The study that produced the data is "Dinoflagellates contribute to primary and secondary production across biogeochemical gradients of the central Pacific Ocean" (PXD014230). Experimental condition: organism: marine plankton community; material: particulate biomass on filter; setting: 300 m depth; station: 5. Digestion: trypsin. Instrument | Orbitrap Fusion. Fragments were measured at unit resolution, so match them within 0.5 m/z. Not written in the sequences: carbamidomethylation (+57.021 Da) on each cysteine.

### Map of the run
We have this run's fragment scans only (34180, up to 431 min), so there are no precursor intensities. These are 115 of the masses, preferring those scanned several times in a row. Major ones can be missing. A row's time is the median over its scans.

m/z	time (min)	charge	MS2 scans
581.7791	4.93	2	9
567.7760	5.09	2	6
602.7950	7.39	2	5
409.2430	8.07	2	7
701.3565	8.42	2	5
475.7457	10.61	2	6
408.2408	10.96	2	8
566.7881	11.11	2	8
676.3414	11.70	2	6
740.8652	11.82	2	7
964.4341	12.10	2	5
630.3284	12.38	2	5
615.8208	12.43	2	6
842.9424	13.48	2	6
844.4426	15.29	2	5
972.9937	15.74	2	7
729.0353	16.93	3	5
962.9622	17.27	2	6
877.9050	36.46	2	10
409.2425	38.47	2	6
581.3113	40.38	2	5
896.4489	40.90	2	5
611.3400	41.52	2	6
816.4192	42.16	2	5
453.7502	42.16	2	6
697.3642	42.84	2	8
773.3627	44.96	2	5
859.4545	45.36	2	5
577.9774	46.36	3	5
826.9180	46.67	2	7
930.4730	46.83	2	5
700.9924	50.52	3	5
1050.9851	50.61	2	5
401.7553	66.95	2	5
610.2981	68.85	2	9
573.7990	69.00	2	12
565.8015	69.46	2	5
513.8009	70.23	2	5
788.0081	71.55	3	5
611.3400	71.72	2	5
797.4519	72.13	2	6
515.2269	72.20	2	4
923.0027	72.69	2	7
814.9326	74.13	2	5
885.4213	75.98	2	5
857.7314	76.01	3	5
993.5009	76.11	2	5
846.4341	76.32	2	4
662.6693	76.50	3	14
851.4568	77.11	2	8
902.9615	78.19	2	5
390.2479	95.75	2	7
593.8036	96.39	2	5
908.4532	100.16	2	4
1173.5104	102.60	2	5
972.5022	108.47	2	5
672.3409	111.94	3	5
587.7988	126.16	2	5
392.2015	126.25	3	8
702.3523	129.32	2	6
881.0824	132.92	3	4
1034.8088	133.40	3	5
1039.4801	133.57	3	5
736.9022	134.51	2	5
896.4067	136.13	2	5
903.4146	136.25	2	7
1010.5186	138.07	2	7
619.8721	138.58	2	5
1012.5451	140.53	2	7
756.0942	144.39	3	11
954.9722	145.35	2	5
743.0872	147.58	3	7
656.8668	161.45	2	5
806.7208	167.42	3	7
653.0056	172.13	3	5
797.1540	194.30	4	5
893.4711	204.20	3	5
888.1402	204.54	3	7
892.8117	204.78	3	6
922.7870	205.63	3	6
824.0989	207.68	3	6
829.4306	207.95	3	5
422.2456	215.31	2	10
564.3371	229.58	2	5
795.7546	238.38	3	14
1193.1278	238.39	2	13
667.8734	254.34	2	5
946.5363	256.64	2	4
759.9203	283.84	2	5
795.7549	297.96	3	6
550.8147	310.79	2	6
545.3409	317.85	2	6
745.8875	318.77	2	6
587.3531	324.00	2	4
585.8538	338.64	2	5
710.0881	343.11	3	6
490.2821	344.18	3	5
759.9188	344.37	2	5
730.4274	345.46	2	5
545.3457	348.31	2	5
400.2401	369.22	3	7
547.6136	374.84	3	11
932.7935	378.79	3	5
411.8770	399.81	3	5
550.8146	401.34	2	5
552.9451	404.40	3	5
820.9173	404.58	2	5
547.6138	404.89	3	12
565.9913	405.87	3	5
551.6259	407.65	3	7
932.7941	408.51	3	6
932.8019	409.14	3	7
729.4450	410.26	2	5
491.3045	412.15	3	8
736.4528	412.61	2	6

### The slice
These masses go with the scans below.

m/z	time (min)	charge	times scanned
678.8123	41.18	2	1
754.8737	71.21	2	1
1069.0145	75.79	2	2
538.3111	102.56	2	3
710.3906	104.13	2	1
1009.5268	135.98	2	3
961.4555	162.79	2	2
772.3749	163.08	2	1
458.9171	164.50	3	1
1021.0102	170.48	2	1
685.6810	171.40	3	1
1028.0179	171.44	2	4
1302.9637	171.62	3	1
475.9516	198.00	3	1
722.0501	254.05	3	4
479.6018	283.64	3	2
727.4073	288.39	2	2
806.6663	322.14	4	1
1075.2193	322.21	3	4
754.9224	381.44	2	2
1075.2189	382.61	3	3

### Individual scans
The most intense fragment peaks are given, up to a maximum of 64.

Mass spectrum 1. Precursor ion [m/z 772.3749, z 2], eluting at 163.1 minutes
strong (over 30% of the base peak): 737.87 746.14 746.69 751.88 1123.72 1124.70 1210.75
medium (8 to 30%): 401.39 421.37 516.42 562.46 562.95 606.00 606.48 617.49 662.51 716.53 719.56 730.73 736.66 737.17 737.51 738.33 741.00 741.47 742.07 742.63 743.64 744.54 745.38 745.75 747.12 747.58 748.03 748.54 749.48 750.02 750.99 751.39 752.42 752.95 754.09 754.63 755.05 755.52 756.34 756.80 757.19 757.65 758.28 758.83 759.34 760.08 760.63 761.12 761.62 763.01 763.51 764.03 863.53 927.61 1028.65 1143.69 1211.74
Labelled peaks:
y3 +PER	401.39
y4 +D	516.42
y5 +T	617.49
y6 +V	716.53
y7 +F	863.53
y9 +PY	1123.72
y9^2	562.46
y10 +S	1210.75
y10^2	606.00
y11^2 +L	662.51
b4	421.37
b8	927.61
b9 +T	1028.65
b10 +D	1143.69
parent-H2O^2	763.51
y9 iso1	1124.70
y10 iso1	1211.74
Candidates:
* GYLSPYFVTDPER | high

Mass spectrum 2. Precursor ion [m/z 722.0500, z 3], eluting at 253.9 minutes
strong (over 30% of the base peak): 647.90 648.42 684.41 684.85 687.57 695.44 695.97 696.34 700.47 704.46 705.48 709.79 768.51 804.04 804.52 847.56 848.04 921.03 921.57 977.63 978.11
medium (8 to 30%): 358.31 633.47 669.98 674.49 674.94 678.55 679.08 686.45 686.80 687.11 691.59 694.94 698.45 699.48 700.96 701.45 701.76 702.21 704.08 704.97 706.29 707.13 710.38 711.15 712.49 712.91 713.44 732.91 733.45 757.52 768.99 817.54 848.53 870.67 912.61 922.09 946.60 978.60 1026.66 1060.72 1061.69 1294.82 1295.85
Labelled peaks:
y5	633.47
y7 +IA	817.54
y8 +E	946.60
y9 +N	1060.72
y11 +PH	1294.82
y11^2	647.90
y13^2 +GL	732.91
y14^2 +A	768.51
y15^2 +A	804.04
y16^2 +S	847.56
y17^2 +F	921.03
y18^2 +L	977.63
y19^3 +P	684.41
b7	700.47
b9 +GL	870.67
b13^2	674.49
y6 or y12^2	704.46
b8 or b15-H2O^2	757.52
y9 iso1	1061.69
y11 iso1	1295.85
Candidates:
* LPLFSAAGLPHNEIAAQVCR | high

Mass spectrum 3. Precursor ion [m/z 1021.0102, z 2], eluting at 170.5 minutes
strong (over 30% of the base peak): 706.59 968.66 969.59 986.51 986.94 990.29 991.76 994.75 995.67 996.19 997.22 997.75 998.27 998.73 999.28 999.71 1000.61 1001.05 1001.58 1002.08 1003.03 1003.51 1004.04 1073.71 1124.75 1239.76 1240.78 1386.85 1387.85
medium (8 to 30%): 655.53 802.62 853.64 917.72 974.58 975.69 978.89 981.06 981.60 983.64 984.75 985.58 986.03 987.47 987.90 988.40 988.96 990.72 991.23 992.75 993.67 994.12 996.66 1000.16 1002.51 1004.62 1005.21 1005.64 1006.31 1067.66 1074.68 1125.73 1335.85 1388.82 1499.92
Labelled peaks:
y6	706.59
y7 +F	853.64
y8 +D	968.66
y9 +V	1067.66
y10 +G	1124.75
y11 +D	1239.76
y12 +F	1386.85
y13 +L	1499.92
b6	655.53
b7 +F	802.62
b8 +D	917.72
b9 +G	974.58
b10 +V	1073.71
b12 +DF	1335.85
y8 iso1	969.59
b10 iso1	1074.68
y10 iso1	1125.73
y11 iso1	1240.78
y12 iso1	1387.85
Candidates:
* VEIEALFDGVDFSETLTR | fairly high

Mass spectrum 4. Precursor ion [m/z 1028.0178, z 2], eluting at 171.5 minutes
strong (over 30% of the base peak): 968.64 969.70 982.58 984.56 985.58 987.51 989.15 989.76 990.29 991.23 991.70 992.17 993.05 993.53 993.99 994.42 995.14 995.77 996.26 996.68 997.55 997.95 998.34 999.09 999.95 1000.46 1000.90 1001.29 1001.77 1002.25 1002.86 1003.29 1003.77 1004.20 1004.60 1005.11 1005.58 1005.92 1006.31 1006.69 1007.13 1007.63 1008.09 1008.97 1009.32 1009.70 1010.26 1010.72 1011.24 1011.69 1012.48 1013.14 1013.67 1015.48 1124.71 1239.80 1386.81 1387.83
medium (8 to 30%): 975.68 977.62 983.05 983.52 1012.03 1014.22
Labelled peaks:
y10	1124.71
y12 +FD	1386.81
y12 iso1	1387.83
Candidates:
* VE(me)IEALFDGVDFSETLTR | very low
* VEIE(me)ALFDGVDFSETLTR | very low
Too few site-determining ions to place the modification firmly.

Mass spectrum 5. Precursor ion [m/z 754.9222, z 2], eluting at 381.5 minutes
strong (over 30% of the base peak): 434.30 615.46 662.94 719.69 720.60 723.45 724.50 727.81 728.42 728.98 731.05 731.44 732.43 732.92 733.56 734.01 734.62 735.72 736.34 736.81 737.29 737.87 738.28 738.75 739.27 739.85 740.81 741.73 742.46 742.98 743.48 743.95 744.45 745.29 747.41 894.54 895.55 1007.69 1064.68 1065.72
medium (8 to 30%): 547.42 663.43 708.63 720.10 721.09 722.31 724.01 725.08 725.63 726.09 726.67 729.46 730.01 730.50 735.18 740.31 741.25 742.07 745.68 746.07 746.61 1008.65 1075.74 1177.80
Labelled peaks: none made
Candidates: unidentified

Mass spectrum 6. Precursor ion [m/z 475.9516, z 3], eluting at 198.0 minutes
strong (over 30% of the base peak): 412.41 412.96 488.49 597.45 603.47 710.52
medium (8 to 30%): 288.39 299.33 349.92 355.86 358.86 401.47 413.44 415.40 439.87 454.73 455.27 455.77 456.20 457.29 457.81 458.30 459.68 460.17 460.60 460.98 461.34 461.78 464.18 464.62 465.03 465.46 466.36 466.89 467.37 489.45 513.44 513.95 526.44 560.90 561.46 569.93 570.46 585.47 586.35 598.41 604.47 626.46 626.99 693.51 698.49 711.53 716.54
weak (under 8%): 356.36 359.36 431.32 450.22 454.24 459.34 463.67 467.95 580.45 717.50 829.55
Labelled peaks:
y4	488.49
y5 +D	603.47
y6 +L	716.54
y6^2	358.86
b7	710.52
b7^2	355.86
b8^2 +L	412.41
b12^2	626.46
y2 or b3	288.39
y3 or b4	401.47
y9^2 or b10^2	513.44
b11^2 or y10^2	569.93
y4 iso1	489.45
y5 iso1	604.47
b7 iso1	711.53
y6 iso1	717.50
Candidates:
* ETGLIVPLDSLLR | low
* DVRILLLGDAGVGK | very low
The evidence is split between these peptides.

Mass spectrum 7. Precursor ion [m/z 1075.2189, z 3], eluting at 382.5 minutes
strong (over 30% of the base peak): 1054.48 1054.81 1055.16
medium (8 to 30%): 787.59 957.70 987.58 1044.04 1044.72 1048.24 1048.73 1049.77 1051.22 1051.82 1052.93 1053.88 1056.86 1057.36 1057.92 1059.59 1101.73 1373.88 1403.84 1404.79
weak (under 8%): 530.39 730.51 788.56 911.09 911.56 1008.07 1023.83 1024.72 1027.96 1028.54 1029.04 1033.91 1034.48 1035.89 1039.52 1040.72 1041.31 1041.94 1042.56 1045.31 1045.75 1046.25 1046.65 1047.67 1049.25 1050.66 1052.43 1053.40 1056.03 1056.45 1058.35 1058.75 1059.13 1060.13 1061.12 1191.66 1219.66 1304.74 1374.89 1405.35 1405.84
Labelled peaks:
y4	530.39
y6 +SL	730.51
y7 +G	787.59
y9 +GL	957.70
y10 +S	1044.72
y11 +G	1101.73
y15	1373.88
y19^2	911.09
b9	987.58
b11 +GF	1191.66
b12 +L	1304.74
b13 +V	1403.84
y7 iso1	788.56
y15 iso1	1374.89
Candidates:
* LADQCTGLQGFLVFNSVGGGTGSGLGSLLLER | fairly high

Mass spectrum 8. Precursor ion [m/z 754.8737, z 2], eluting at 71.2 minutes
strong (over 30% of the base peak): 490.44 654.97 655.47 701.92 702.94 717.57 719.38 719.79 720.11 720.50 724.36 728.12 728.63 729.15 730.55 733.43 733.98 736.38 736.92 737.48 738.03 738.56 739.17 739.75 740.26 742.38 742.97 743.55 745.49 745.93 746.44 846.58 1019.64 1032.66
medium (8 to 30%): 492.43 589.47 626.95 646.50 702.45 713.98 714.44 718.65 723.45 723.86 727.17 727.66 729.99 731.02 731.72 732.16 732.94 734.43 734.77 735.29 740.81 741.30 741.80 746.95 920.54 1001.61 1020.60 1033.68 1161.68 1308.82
Labelled peaks:
y4	490.44
y5 +V	589.47
y6 +Q	717.57
y7 +E	846.58
y8 +W	1032.66
y9 +E	1161.68
y10 +F	1308.82
y10^2	654.97
b7	920.54
b8 +V	1019.64
b8-H2O	1001.61
parent-H2O^2	745.93
y6 iso1	718.65
b8 iso1	1020.60
y8 iso1	1033.68
Candidates:
* TVFEWEQVNTQK | high

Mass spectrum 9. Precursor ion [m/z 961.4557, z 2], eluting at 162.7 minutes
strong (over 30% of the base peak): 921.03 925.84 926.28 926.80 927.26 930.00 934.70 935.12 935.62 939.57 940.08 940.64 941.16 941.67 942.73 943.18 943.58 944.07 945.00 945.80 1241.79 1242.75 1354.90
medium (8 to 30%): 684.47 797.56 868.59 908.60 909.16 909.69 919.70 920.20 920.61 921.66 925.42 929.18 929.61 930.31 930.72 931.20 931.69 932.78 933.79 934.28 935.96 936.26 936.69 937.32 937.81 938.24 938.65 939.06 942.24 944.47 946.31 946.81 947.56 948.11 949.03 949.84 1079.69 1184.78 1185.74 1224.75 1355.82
Labelled peaks:
y10	1184.78
y11 +G	1241.79
y12 +I	1354.90
b9	939.57
b12 +TAI	1224.75
y10 iso1	1185.74
y11 iso1	1242.75
y12 iso1	1355.82
Candidates:
* MSTTFIGNSTAIQEM(ox)FK | fairly high

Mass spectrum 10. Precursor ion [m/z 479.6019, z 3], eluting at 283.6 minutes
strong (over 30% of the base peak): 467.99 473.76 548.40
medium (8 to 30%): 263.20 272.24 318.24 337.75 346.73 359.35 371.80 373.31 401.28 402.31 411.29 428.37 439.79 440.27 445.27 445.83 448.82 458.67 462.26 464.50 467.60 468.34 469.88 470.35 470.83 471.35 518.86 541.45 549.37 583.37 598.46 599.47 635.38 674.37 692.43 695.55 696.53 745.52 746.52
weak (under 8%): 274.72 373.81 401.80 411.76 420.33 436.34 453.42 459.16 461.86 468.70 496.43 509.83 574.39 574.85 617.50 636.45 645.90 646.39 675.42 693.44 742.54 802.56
Labelled peaks:
y2 +PR	272.24
y3 +E	401.28
y4 +F	548.40
y4^2	274.72
y5 +S	635.38
y5^2	318.24
y6 +G	692.43
y6^2	346.73
y7^2 +F	420.33
y8^2 +G	448.82
b4	428.37
b5 +L	541.45
b6 +G	598.46
b7 +F	745.52
b7^2	373.31
b8 +G	802.56
b8^2	401.80
b9^2 +S	445.27
b10^2 +F	518.86
b11^2 +E	583.37
b9-H2O^2	436.34
b11-H2O^2	574.39
b4-NH3 or y7-H2O^2	411.29
parent-H2O^3	473.76
y4 iso1	549.37
b6 iso1	599.47
y5 iso1	636.45
y6 iso1	693.44
b7 iso1	746.52
Candidates:
* KVSILGFGSFEPR | high

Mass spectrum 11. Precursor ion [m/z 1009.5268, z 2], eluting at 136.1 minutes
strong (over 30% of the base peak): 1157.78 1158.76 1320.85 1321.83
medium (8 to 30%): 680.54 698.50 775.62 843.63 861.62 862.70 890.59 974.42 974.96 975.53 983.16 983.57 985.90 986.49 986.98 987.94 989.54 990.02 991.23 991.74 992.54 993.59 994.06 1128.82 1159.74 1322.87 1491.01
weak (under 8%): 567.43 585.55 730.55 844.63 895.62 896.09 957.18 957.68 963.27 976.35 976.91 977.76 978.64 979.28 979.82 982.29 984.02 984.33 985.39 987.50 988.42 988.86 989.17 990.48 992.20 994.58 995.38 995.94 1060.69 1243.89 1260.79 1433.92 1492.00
Labelled peaks:
y7	775.62
y8 +D	890.59
y9 +V	989.54
y10 +A	1060.69
y11 +P	1157.78
y12 +Y	1320.85
y13 +I	1433.92
y14 +G	1491.01
y18^2	974.42
b6	585.55
b7 +I	698.50
b8 +Y	861.62
b11 +PAV	1128.82
b12 +D	1243.89
b6-H2O	567.43
b7-H2O	680.54
b8-H2O	843.63
b8 iso1	862.70
y11 iso1	1158.76
y12 iso1	1321.83
y14 iso1	1492.00
Candidates:
* ALTELGIYPAVDPLDSTSR | high

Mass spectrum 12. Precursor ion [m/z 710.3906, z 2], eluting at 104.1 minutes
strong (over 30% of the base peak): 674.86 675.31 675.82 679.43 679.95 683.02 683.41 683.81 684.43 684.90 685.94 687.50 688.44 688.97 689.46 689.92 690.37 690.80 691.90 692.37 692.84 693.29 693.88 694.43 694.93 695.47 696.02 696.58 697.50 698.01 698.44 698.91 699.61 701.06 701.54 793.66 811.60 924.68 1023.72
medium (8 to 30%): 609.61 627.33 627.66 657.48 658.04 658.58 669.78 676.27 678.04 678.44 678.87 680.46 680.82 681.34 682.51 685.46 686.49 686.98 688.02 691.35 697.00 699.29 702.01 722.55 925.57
Labelled peaks:
y5	627.33
y6 +A	698.44
y7 +L	811.60
y8 +L	924.68
y9 +V	1023.72
b6	609.61
b7 +L	722.55
b8 +A	793.66
parent-H2O^2	701.54
y8 iso1	925.57
Candidates:
* APEVVLLASEYTK | fairly high

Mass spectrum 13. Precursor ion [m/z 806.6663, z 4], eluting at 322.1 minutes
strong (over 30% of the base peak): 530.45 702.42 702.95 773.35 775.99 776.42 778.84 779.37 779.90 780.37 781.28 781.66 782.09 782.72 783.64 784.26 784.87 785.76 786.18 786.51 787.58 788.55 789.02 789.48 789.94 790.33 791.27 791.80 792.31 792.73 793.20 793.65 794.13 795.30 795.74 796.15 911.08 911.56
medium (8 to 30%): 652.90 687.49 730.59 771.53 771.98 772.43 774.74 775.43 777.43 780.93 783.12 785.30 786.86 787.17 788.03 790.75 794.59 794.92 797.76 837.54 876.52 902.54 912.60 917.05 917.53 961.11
The same neutral mass as scan 7, in a different charge state, but 60 min earlier. The peaks in common include that scan's y4, y6, y7 and y19^2.
Labelled peaks:
y4	530.45
y6 +SL	730.59
y7 +G	787.58
y15^2	687.49
y17^2 +SV	780.37
y18^2 +N	837.54
y19^2 +F	911.08
b16^2	876.52
Candidates:
* LADQCTGLQGFLVFNSVGGGTGSGLGSLLLER | low

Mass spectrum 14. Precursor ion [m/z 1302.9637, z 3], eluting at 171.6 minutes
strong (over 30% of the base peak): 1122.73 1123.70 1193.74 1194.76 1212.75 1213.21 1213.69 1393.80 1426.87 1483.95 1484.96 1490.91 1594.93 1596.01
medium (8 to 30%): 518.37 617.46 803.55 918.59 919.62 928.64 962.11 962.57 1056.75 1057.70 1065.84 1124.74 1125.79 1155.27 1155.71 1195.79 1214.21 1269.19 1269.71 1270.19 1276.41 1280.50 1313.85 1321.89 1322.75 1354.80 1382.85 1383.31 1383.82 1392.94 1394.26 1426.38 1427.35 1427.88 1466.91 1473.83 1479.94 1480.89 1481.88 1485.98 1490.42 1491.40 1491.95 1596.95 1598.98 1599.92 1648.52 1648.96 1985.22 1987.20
Labelled peaks: none made
Candidates: not identified

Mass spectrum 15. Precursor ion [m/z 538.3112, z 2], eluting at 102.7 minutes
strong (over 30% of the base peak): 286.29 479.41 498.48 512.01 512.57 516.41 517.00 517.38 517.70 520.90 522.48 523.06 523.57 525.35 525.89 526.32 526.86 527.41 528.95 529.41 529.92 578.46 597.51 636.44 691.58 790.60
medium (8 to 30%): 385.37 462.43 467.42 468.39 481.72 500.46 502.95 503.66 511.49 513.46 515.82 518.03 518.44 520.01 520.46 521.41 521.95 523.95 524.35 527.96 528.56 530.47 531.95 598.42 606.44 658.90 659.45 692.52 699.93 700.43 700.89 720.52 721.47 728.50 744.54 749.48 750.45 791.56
Labelled peaks:
y4	479.41
y5 +V	578.46
y6 +L	691.58
y7 +V	790.60
b3 +DAV	286.29
b4 +V	385.37
b5 +L	498.48
b6 +V	597.51
b7 +F	744.54
parent-H2O^2	529.41
b6 iso1	598.42
y6 iso1	692.52
y7 iso1	791.56
Candidates:
* DAVVLVFANK | high

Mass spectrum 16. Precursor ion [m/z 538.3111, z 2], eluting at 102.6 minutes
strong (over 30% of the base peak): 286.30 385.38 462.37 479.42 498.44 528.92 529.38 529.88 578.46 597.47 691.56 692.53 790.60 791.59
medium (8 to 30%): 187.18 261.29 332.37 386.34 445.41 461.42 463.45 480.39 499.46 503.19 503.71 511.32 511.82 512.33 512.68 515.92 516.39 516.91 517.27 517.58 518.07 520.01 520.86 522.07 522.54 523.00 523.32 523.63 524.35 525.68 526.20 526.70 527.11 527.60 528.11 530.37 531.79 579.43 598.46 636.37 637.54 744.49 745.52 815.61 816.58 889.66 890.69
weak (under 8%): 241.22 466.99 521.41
The same precursor as scan 15 and at about the same time. Recurring here: scan 15's b4, b5, b6, b7, y4, y5, y6 and y7.
Labelled peaks:
y2 +NK	261.29
y3 +A	332.37
y4 +F	479.42
y5 +V	578.46
y6 +L	691.56
y7 +V	790.60
y8 +V	889.66
y8^2	445.41
b2 +DA	187.18
b3 +V	286.30
b4 +V	385.38
b5 +L	498.44
b6 +V	597.47
b7 +F	744.49
b8 +A	815.61
y4-H2O	461.42
y4-NH3	462.37
parent-H2O^2	529.38
b4 iso1	386.34
y4-NH3 iso1	463.45
b5 iso1	499.46
y5 iso1	579.43
b6 iso1	598.46
y6 iso1	692.53
b7 iso1	745.52
y7 iso1	791.59
b8 iso1	816.58
y8 iso1	890.69
Candidates:
* DAVVLVFANK | high

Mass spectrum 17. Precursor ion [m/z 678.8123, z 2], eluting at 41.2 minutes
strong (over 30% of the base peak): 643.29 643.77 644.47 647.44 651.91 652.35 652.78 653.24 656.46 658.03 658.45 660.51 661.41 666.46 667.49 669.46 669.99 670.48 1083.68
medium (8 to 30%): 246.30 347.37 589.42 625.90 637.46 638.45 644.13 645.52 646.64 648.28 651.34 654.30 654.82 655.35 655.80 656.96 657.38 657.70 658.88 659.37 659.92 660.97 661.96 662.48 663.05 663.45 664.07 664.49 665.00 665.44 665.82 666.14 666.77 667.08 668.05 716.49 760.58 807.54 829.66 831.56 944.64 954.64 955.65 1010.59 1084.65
Labelled peaks:
y3 +AEK	347.37
y5 +EI	589.42
y6 +A	660.51
y7 +F	807.54
y8 +M(ox)	954.64
y9 +E	1083.68
b8	1010.59
a2	246.30
parent-H2O^2	669.99
y8 iso1	955.65
y9 iso1	1084.65
Candidates:
* CLEM(ox)FAEIAEK | high

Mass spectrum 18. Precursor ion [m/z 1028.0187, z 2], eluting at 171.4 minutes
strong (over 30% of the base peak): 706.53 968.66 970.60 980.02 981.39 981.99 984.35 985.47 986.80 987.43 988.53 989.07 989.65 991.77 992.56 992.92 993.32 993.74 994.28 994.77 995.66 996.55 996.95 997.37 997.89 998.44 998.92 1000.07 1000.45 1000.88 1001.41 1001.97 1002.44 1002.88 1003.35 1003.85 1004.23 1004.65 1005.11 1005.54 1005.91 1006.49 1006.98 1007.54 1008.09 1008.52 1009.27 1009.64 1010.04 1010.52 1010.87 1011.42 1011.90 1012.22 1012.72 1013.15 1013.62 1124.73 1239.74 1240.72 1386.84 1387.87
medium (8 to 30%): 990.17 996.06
Labelled peaks:
y6	706.53
y8 +DF	968.66
y10 +GV	1124.73
y11 +D	1239.74
y12 +F	1386.84
b9	988.53
y11 iso1	1240.72
y12 iso1	1387.87
Candidates:
* VE(me)IEALFDGVDFSETLTR | very low
* VEIE(me)ALFDGVDFSETLTR | very low
Too few site-determining ions to place the modification firmly.

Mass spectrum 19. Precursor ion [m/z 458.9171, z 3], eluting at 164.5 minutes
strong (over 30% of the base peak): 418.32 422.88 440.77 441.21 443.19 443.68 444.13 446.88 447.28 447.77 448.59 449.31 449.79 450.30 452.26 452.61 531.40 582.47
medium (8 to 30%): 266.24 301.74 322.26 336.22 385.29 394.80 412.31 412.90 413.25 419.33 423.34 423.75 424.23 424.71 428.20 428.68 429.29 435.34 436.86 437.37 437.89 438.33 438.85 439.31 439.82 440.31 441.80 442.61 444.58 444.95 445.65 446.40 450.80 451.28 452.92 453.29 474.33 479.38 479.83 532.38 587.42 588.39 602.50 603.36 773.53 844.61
Labelled peaks: none made
Candidates: no reliable match

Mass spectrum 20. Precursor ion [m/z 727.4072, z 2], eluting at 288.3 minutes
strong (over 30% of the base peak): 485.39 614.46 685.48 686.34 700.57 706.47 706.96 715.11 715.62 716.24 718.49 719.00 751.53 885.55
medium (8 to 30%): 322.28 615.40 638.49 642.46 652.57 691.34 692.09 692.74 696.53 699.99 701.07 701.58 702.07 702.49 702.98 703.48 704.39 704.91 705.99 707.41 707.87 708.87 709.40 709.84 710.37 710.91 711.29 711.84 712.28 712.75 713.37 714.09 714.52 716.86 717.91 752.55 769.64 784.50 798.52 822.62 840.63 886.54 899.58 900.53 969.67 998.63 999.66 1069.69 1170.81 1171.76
Labelled peaks:
y2 +FR	322.28
y3 +Y	485.39
y4 +E	614.46
y5 +A	685.48
y6 +L	798.52
y7 +T	899.58
y9 +GL	1069.69
y10 +T	1170.81
y11^2 +L	642.46
b8	769.64
b9 +A	840.63
b10 +E	969.67
b7-H2O	638.49
b9-H2O	822.62
parent-H2O^2	718.49
y4 iso1	615.40
y5 iso1	686.34
y7 iso1	900.53
y10 iso1	1171.76
Candidates:
* VALTGLTLAEYFR | high

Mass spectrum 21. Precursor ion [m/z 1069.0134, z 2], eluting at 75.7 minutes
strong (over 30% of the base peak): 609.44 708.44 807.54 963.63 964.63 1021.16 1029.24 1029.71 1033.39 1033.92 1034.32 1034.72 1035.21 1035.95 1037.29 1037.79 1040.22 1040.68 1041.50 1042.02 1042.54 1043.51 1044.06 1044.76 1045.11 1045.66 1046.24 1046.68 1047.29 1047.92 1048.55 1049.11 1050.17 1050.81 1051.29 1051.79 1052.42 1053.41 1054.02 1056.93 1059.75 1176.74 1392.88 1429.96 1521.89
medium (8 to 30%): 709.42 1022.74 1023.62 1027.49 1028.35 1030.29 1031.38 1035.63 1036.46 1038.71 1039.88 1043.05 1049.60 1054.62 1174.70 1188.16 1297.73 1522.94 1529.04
Labelled peaks:
y5	609.44
y6 +V	708.44
y7 +V	807.54
y9 +GV	963.63
y11 +NV	1176.74
y13 +TD	1392.88
y14 +E	1521.89
y19^2	1040.68
b11	1174.70
y6 iso1	709.42
y9 iso1	964.63
y14 iso1	1522.94
Candidates:
* GM(ox)ALNLETDNVGVVVFGDDR | fairly high

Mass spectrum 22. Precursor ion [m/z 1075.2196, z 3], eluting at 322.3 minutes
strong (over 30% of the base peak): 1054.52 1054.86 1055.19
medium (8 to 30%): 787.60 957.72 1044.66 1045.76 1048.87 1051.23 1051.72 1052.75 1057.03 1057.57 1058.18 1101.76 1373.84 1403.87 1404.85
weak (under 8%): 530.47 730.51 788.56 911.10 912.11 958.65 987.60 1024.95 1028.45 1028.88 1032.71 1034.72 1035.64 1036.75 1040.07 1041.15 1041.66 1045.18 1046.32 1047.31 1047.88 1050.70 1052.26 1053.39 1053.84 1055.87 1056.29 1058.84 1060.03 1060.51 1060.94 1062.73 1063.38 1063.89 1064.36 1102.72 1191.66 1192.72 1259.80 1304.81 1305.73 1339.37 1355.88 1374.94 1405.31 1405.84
The same precursor as scan 7, but 60 min earlier. Recurring here: that scan's b13, y4, y6, y7, y9, y11, y15 and y19^2.
Labelled peaks:
y4	530.47
y6 +SL	730.51
y7 +G	787.60
y9 +GL	957.72
y11 +GS	1101.76
y13 +GT	1259.80
y15 +GG	1373.84
y19^2	911.10
b9	987.60
b11 +GF	1191.66
b12 +L	1304.81
b13 +V	1403.87
y15-H2O	1355.88
y10 or b10	1044.66
y7 iso1	788.56
y9 iso1	958.65
y11 iso1	1102.72
b11 iso1	1192.72
b12 iso1	1305.73
y15 iso1	1374.94
b13 iso1	1404.85
Candidates:
* LADQCTGLQGFLVFNSVGGGTGSGLGSLLLER | fairly high

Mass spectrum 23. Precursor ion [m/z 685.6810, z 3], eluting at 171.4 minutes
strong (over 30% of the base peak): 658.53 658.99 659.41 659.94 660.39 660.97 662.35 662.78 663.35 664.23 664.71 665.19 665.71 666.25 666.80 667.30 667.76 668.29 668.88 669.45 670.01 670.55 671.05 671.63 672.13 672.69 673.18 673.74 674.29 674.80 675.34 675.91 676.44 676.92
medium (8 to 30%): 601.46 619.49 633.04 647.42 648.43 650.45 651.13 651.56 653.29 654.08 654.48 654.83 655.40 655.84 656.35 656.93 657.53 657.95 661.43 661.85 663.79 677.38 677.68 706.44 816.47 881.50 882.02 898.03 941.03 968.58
Labelled peaks:
y5	619.49
y6 +S	706.44
y8 +DF	968.58
b6	669.45
b7 +F	816.47
b17^2	941.03
Candidates:
* VEIE(me)ALFDGVDFSETLTR | very low
* VE(me)IEALFDGVDFSETLTR | very low
Too few site-determining ions to place the modification firmly.

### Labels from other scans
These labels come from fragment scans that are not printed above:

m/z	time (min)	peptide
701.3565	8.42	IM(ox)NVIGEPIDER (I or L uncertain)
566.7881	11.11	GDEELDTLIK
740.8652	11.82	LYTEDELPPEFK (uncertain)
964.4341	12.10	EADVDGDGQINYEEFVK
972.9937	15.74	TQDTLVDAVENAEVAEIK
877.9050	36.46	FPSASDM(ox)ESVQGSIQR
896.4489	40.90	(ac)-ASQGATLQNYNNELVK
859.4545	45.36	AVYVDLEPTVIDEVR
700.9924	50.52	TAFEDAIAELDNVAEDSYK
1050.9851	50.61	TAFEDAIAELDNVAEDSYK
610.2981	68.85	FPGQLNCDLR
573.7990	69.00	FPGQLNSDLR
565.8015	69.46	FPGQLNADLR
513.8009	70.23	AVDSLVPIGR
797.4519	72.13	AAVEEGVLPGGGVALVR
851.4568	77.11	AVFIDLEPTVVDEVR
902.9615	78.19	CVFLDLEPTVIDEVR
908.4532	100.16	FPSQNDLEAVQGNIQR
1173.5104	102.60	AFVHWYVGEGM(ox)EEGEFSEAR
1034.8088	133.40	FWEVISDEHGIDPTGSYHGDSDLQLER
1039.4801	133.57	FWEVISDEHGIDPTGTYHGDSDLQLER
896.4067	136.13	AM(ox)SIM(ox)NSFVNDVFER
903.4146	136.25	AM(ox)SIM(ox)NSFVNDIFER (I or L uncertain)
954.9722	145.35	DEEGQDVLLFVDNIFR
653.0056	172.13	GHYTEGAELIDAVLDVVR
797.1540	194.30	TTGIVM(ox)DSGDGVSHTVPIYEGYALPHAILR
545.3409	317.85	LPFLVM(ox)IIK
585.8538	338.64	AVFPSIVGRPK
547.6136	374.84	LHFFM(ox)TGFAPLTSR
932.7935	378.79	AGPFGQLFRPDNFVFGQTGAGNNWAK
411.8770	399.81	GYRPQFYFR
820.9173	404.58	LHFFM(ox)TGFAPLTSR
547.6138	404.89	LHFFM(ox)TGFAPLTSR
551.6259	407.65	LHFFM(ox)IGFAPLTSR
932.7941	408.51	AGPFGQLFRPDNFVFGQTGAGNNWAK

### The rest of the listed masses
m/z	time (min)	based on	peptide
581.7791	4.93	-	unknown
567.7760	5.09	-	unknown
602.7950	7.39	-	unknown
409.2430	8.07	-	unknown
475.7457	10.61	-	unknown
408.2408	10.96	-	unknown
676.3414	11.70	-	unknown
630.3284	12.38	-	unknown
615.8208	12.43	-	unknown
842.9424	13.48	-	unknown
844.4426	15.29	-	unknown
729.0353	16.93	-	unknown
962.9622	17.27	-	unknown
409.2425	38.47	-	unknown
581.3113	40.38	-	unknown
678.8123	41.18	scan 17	CLEM(ox)FAEIAEK
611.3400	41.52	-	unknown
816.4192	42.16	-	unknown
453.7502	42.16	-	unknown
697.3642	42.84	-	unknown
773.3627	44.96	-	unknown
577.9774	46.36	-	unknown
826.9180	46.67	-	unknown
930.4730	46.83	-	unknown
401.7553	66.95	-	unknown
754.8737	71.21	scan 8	TVFEWEQVNTQK
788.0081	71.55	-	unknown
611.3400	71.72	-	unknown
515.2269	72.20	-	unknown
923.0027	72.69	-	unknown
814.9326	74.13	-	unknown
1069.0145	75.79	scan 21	GM(ox)ALNLETDNVGVVVFGDDR
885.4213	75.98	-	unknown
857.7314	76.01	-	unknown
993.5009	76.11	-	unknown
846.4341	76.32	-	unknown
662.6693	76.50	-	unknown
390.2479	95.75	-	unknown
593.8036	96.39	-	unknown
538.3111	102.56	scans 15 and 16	DAVVLVFANK
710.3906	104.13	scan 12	APEVVLLASEYTK
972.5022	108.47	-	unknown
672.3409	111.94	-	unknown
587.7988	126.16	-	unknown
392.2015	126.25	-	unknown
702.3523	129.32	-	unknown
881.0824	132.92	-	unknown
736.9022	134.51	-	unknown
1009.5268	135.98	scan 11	ALTELGIYPAVDPLDSTSR
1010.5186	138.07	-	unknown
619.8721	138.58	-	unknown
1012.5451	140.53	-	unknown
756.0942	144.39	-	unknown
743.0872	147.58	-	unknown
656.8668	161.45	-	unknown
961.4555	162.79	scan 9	MSTTFIGNSTAIQEM(ox)FK
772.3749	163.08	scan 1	GYLSPYFVTDPER
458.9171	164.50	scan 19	unknown
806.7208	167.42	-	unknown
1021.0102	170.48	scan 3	VEIEALFDGVDFSETLTR
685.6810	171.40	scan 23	VEIE(me)ALFDGVDFSETLTR (only a guess)
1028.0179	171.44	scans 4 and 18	VE(me)IEALFDGVDFSETLTR (only a guess)
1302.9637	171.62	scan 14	unknown
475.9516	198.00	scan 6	ETGLIVPLDSLLR (uncertain)
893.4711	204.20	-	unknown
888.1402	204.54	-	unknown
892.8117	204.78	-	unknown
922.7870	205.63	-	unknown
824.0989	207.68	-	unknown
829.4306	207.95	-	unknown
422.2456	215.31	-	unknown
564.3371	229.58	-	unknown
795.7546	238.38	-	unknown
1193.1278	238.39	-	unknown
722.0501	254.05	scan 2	LPLFSAAGLPHNEIAAQVCR
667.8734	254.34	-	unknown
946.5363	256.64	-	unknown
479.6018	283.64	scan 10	KVSILGFGSFEPR
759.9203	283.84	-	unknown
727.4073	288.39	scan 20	VALTGLTLAEYFR
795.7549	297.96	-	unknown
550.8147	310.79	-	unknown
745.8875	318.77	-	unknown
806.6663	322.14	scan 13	LADQCTGLQGFLVFNSVGGGTGSGLGSLLLER (uncertain)
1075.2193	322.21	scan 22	LADQCTGLQGFLVFNSVGGGTGSGLGSLLLER
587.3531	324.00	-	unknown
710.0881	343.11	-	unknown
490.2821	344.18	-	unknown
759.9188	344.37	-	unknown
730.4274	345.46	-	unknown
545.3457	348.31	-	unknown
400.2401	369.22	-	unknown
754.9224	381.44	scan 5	unknown
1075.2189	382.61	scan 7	LADQCTGLQGFLVFNSVGGGTGSGLGSLLLER
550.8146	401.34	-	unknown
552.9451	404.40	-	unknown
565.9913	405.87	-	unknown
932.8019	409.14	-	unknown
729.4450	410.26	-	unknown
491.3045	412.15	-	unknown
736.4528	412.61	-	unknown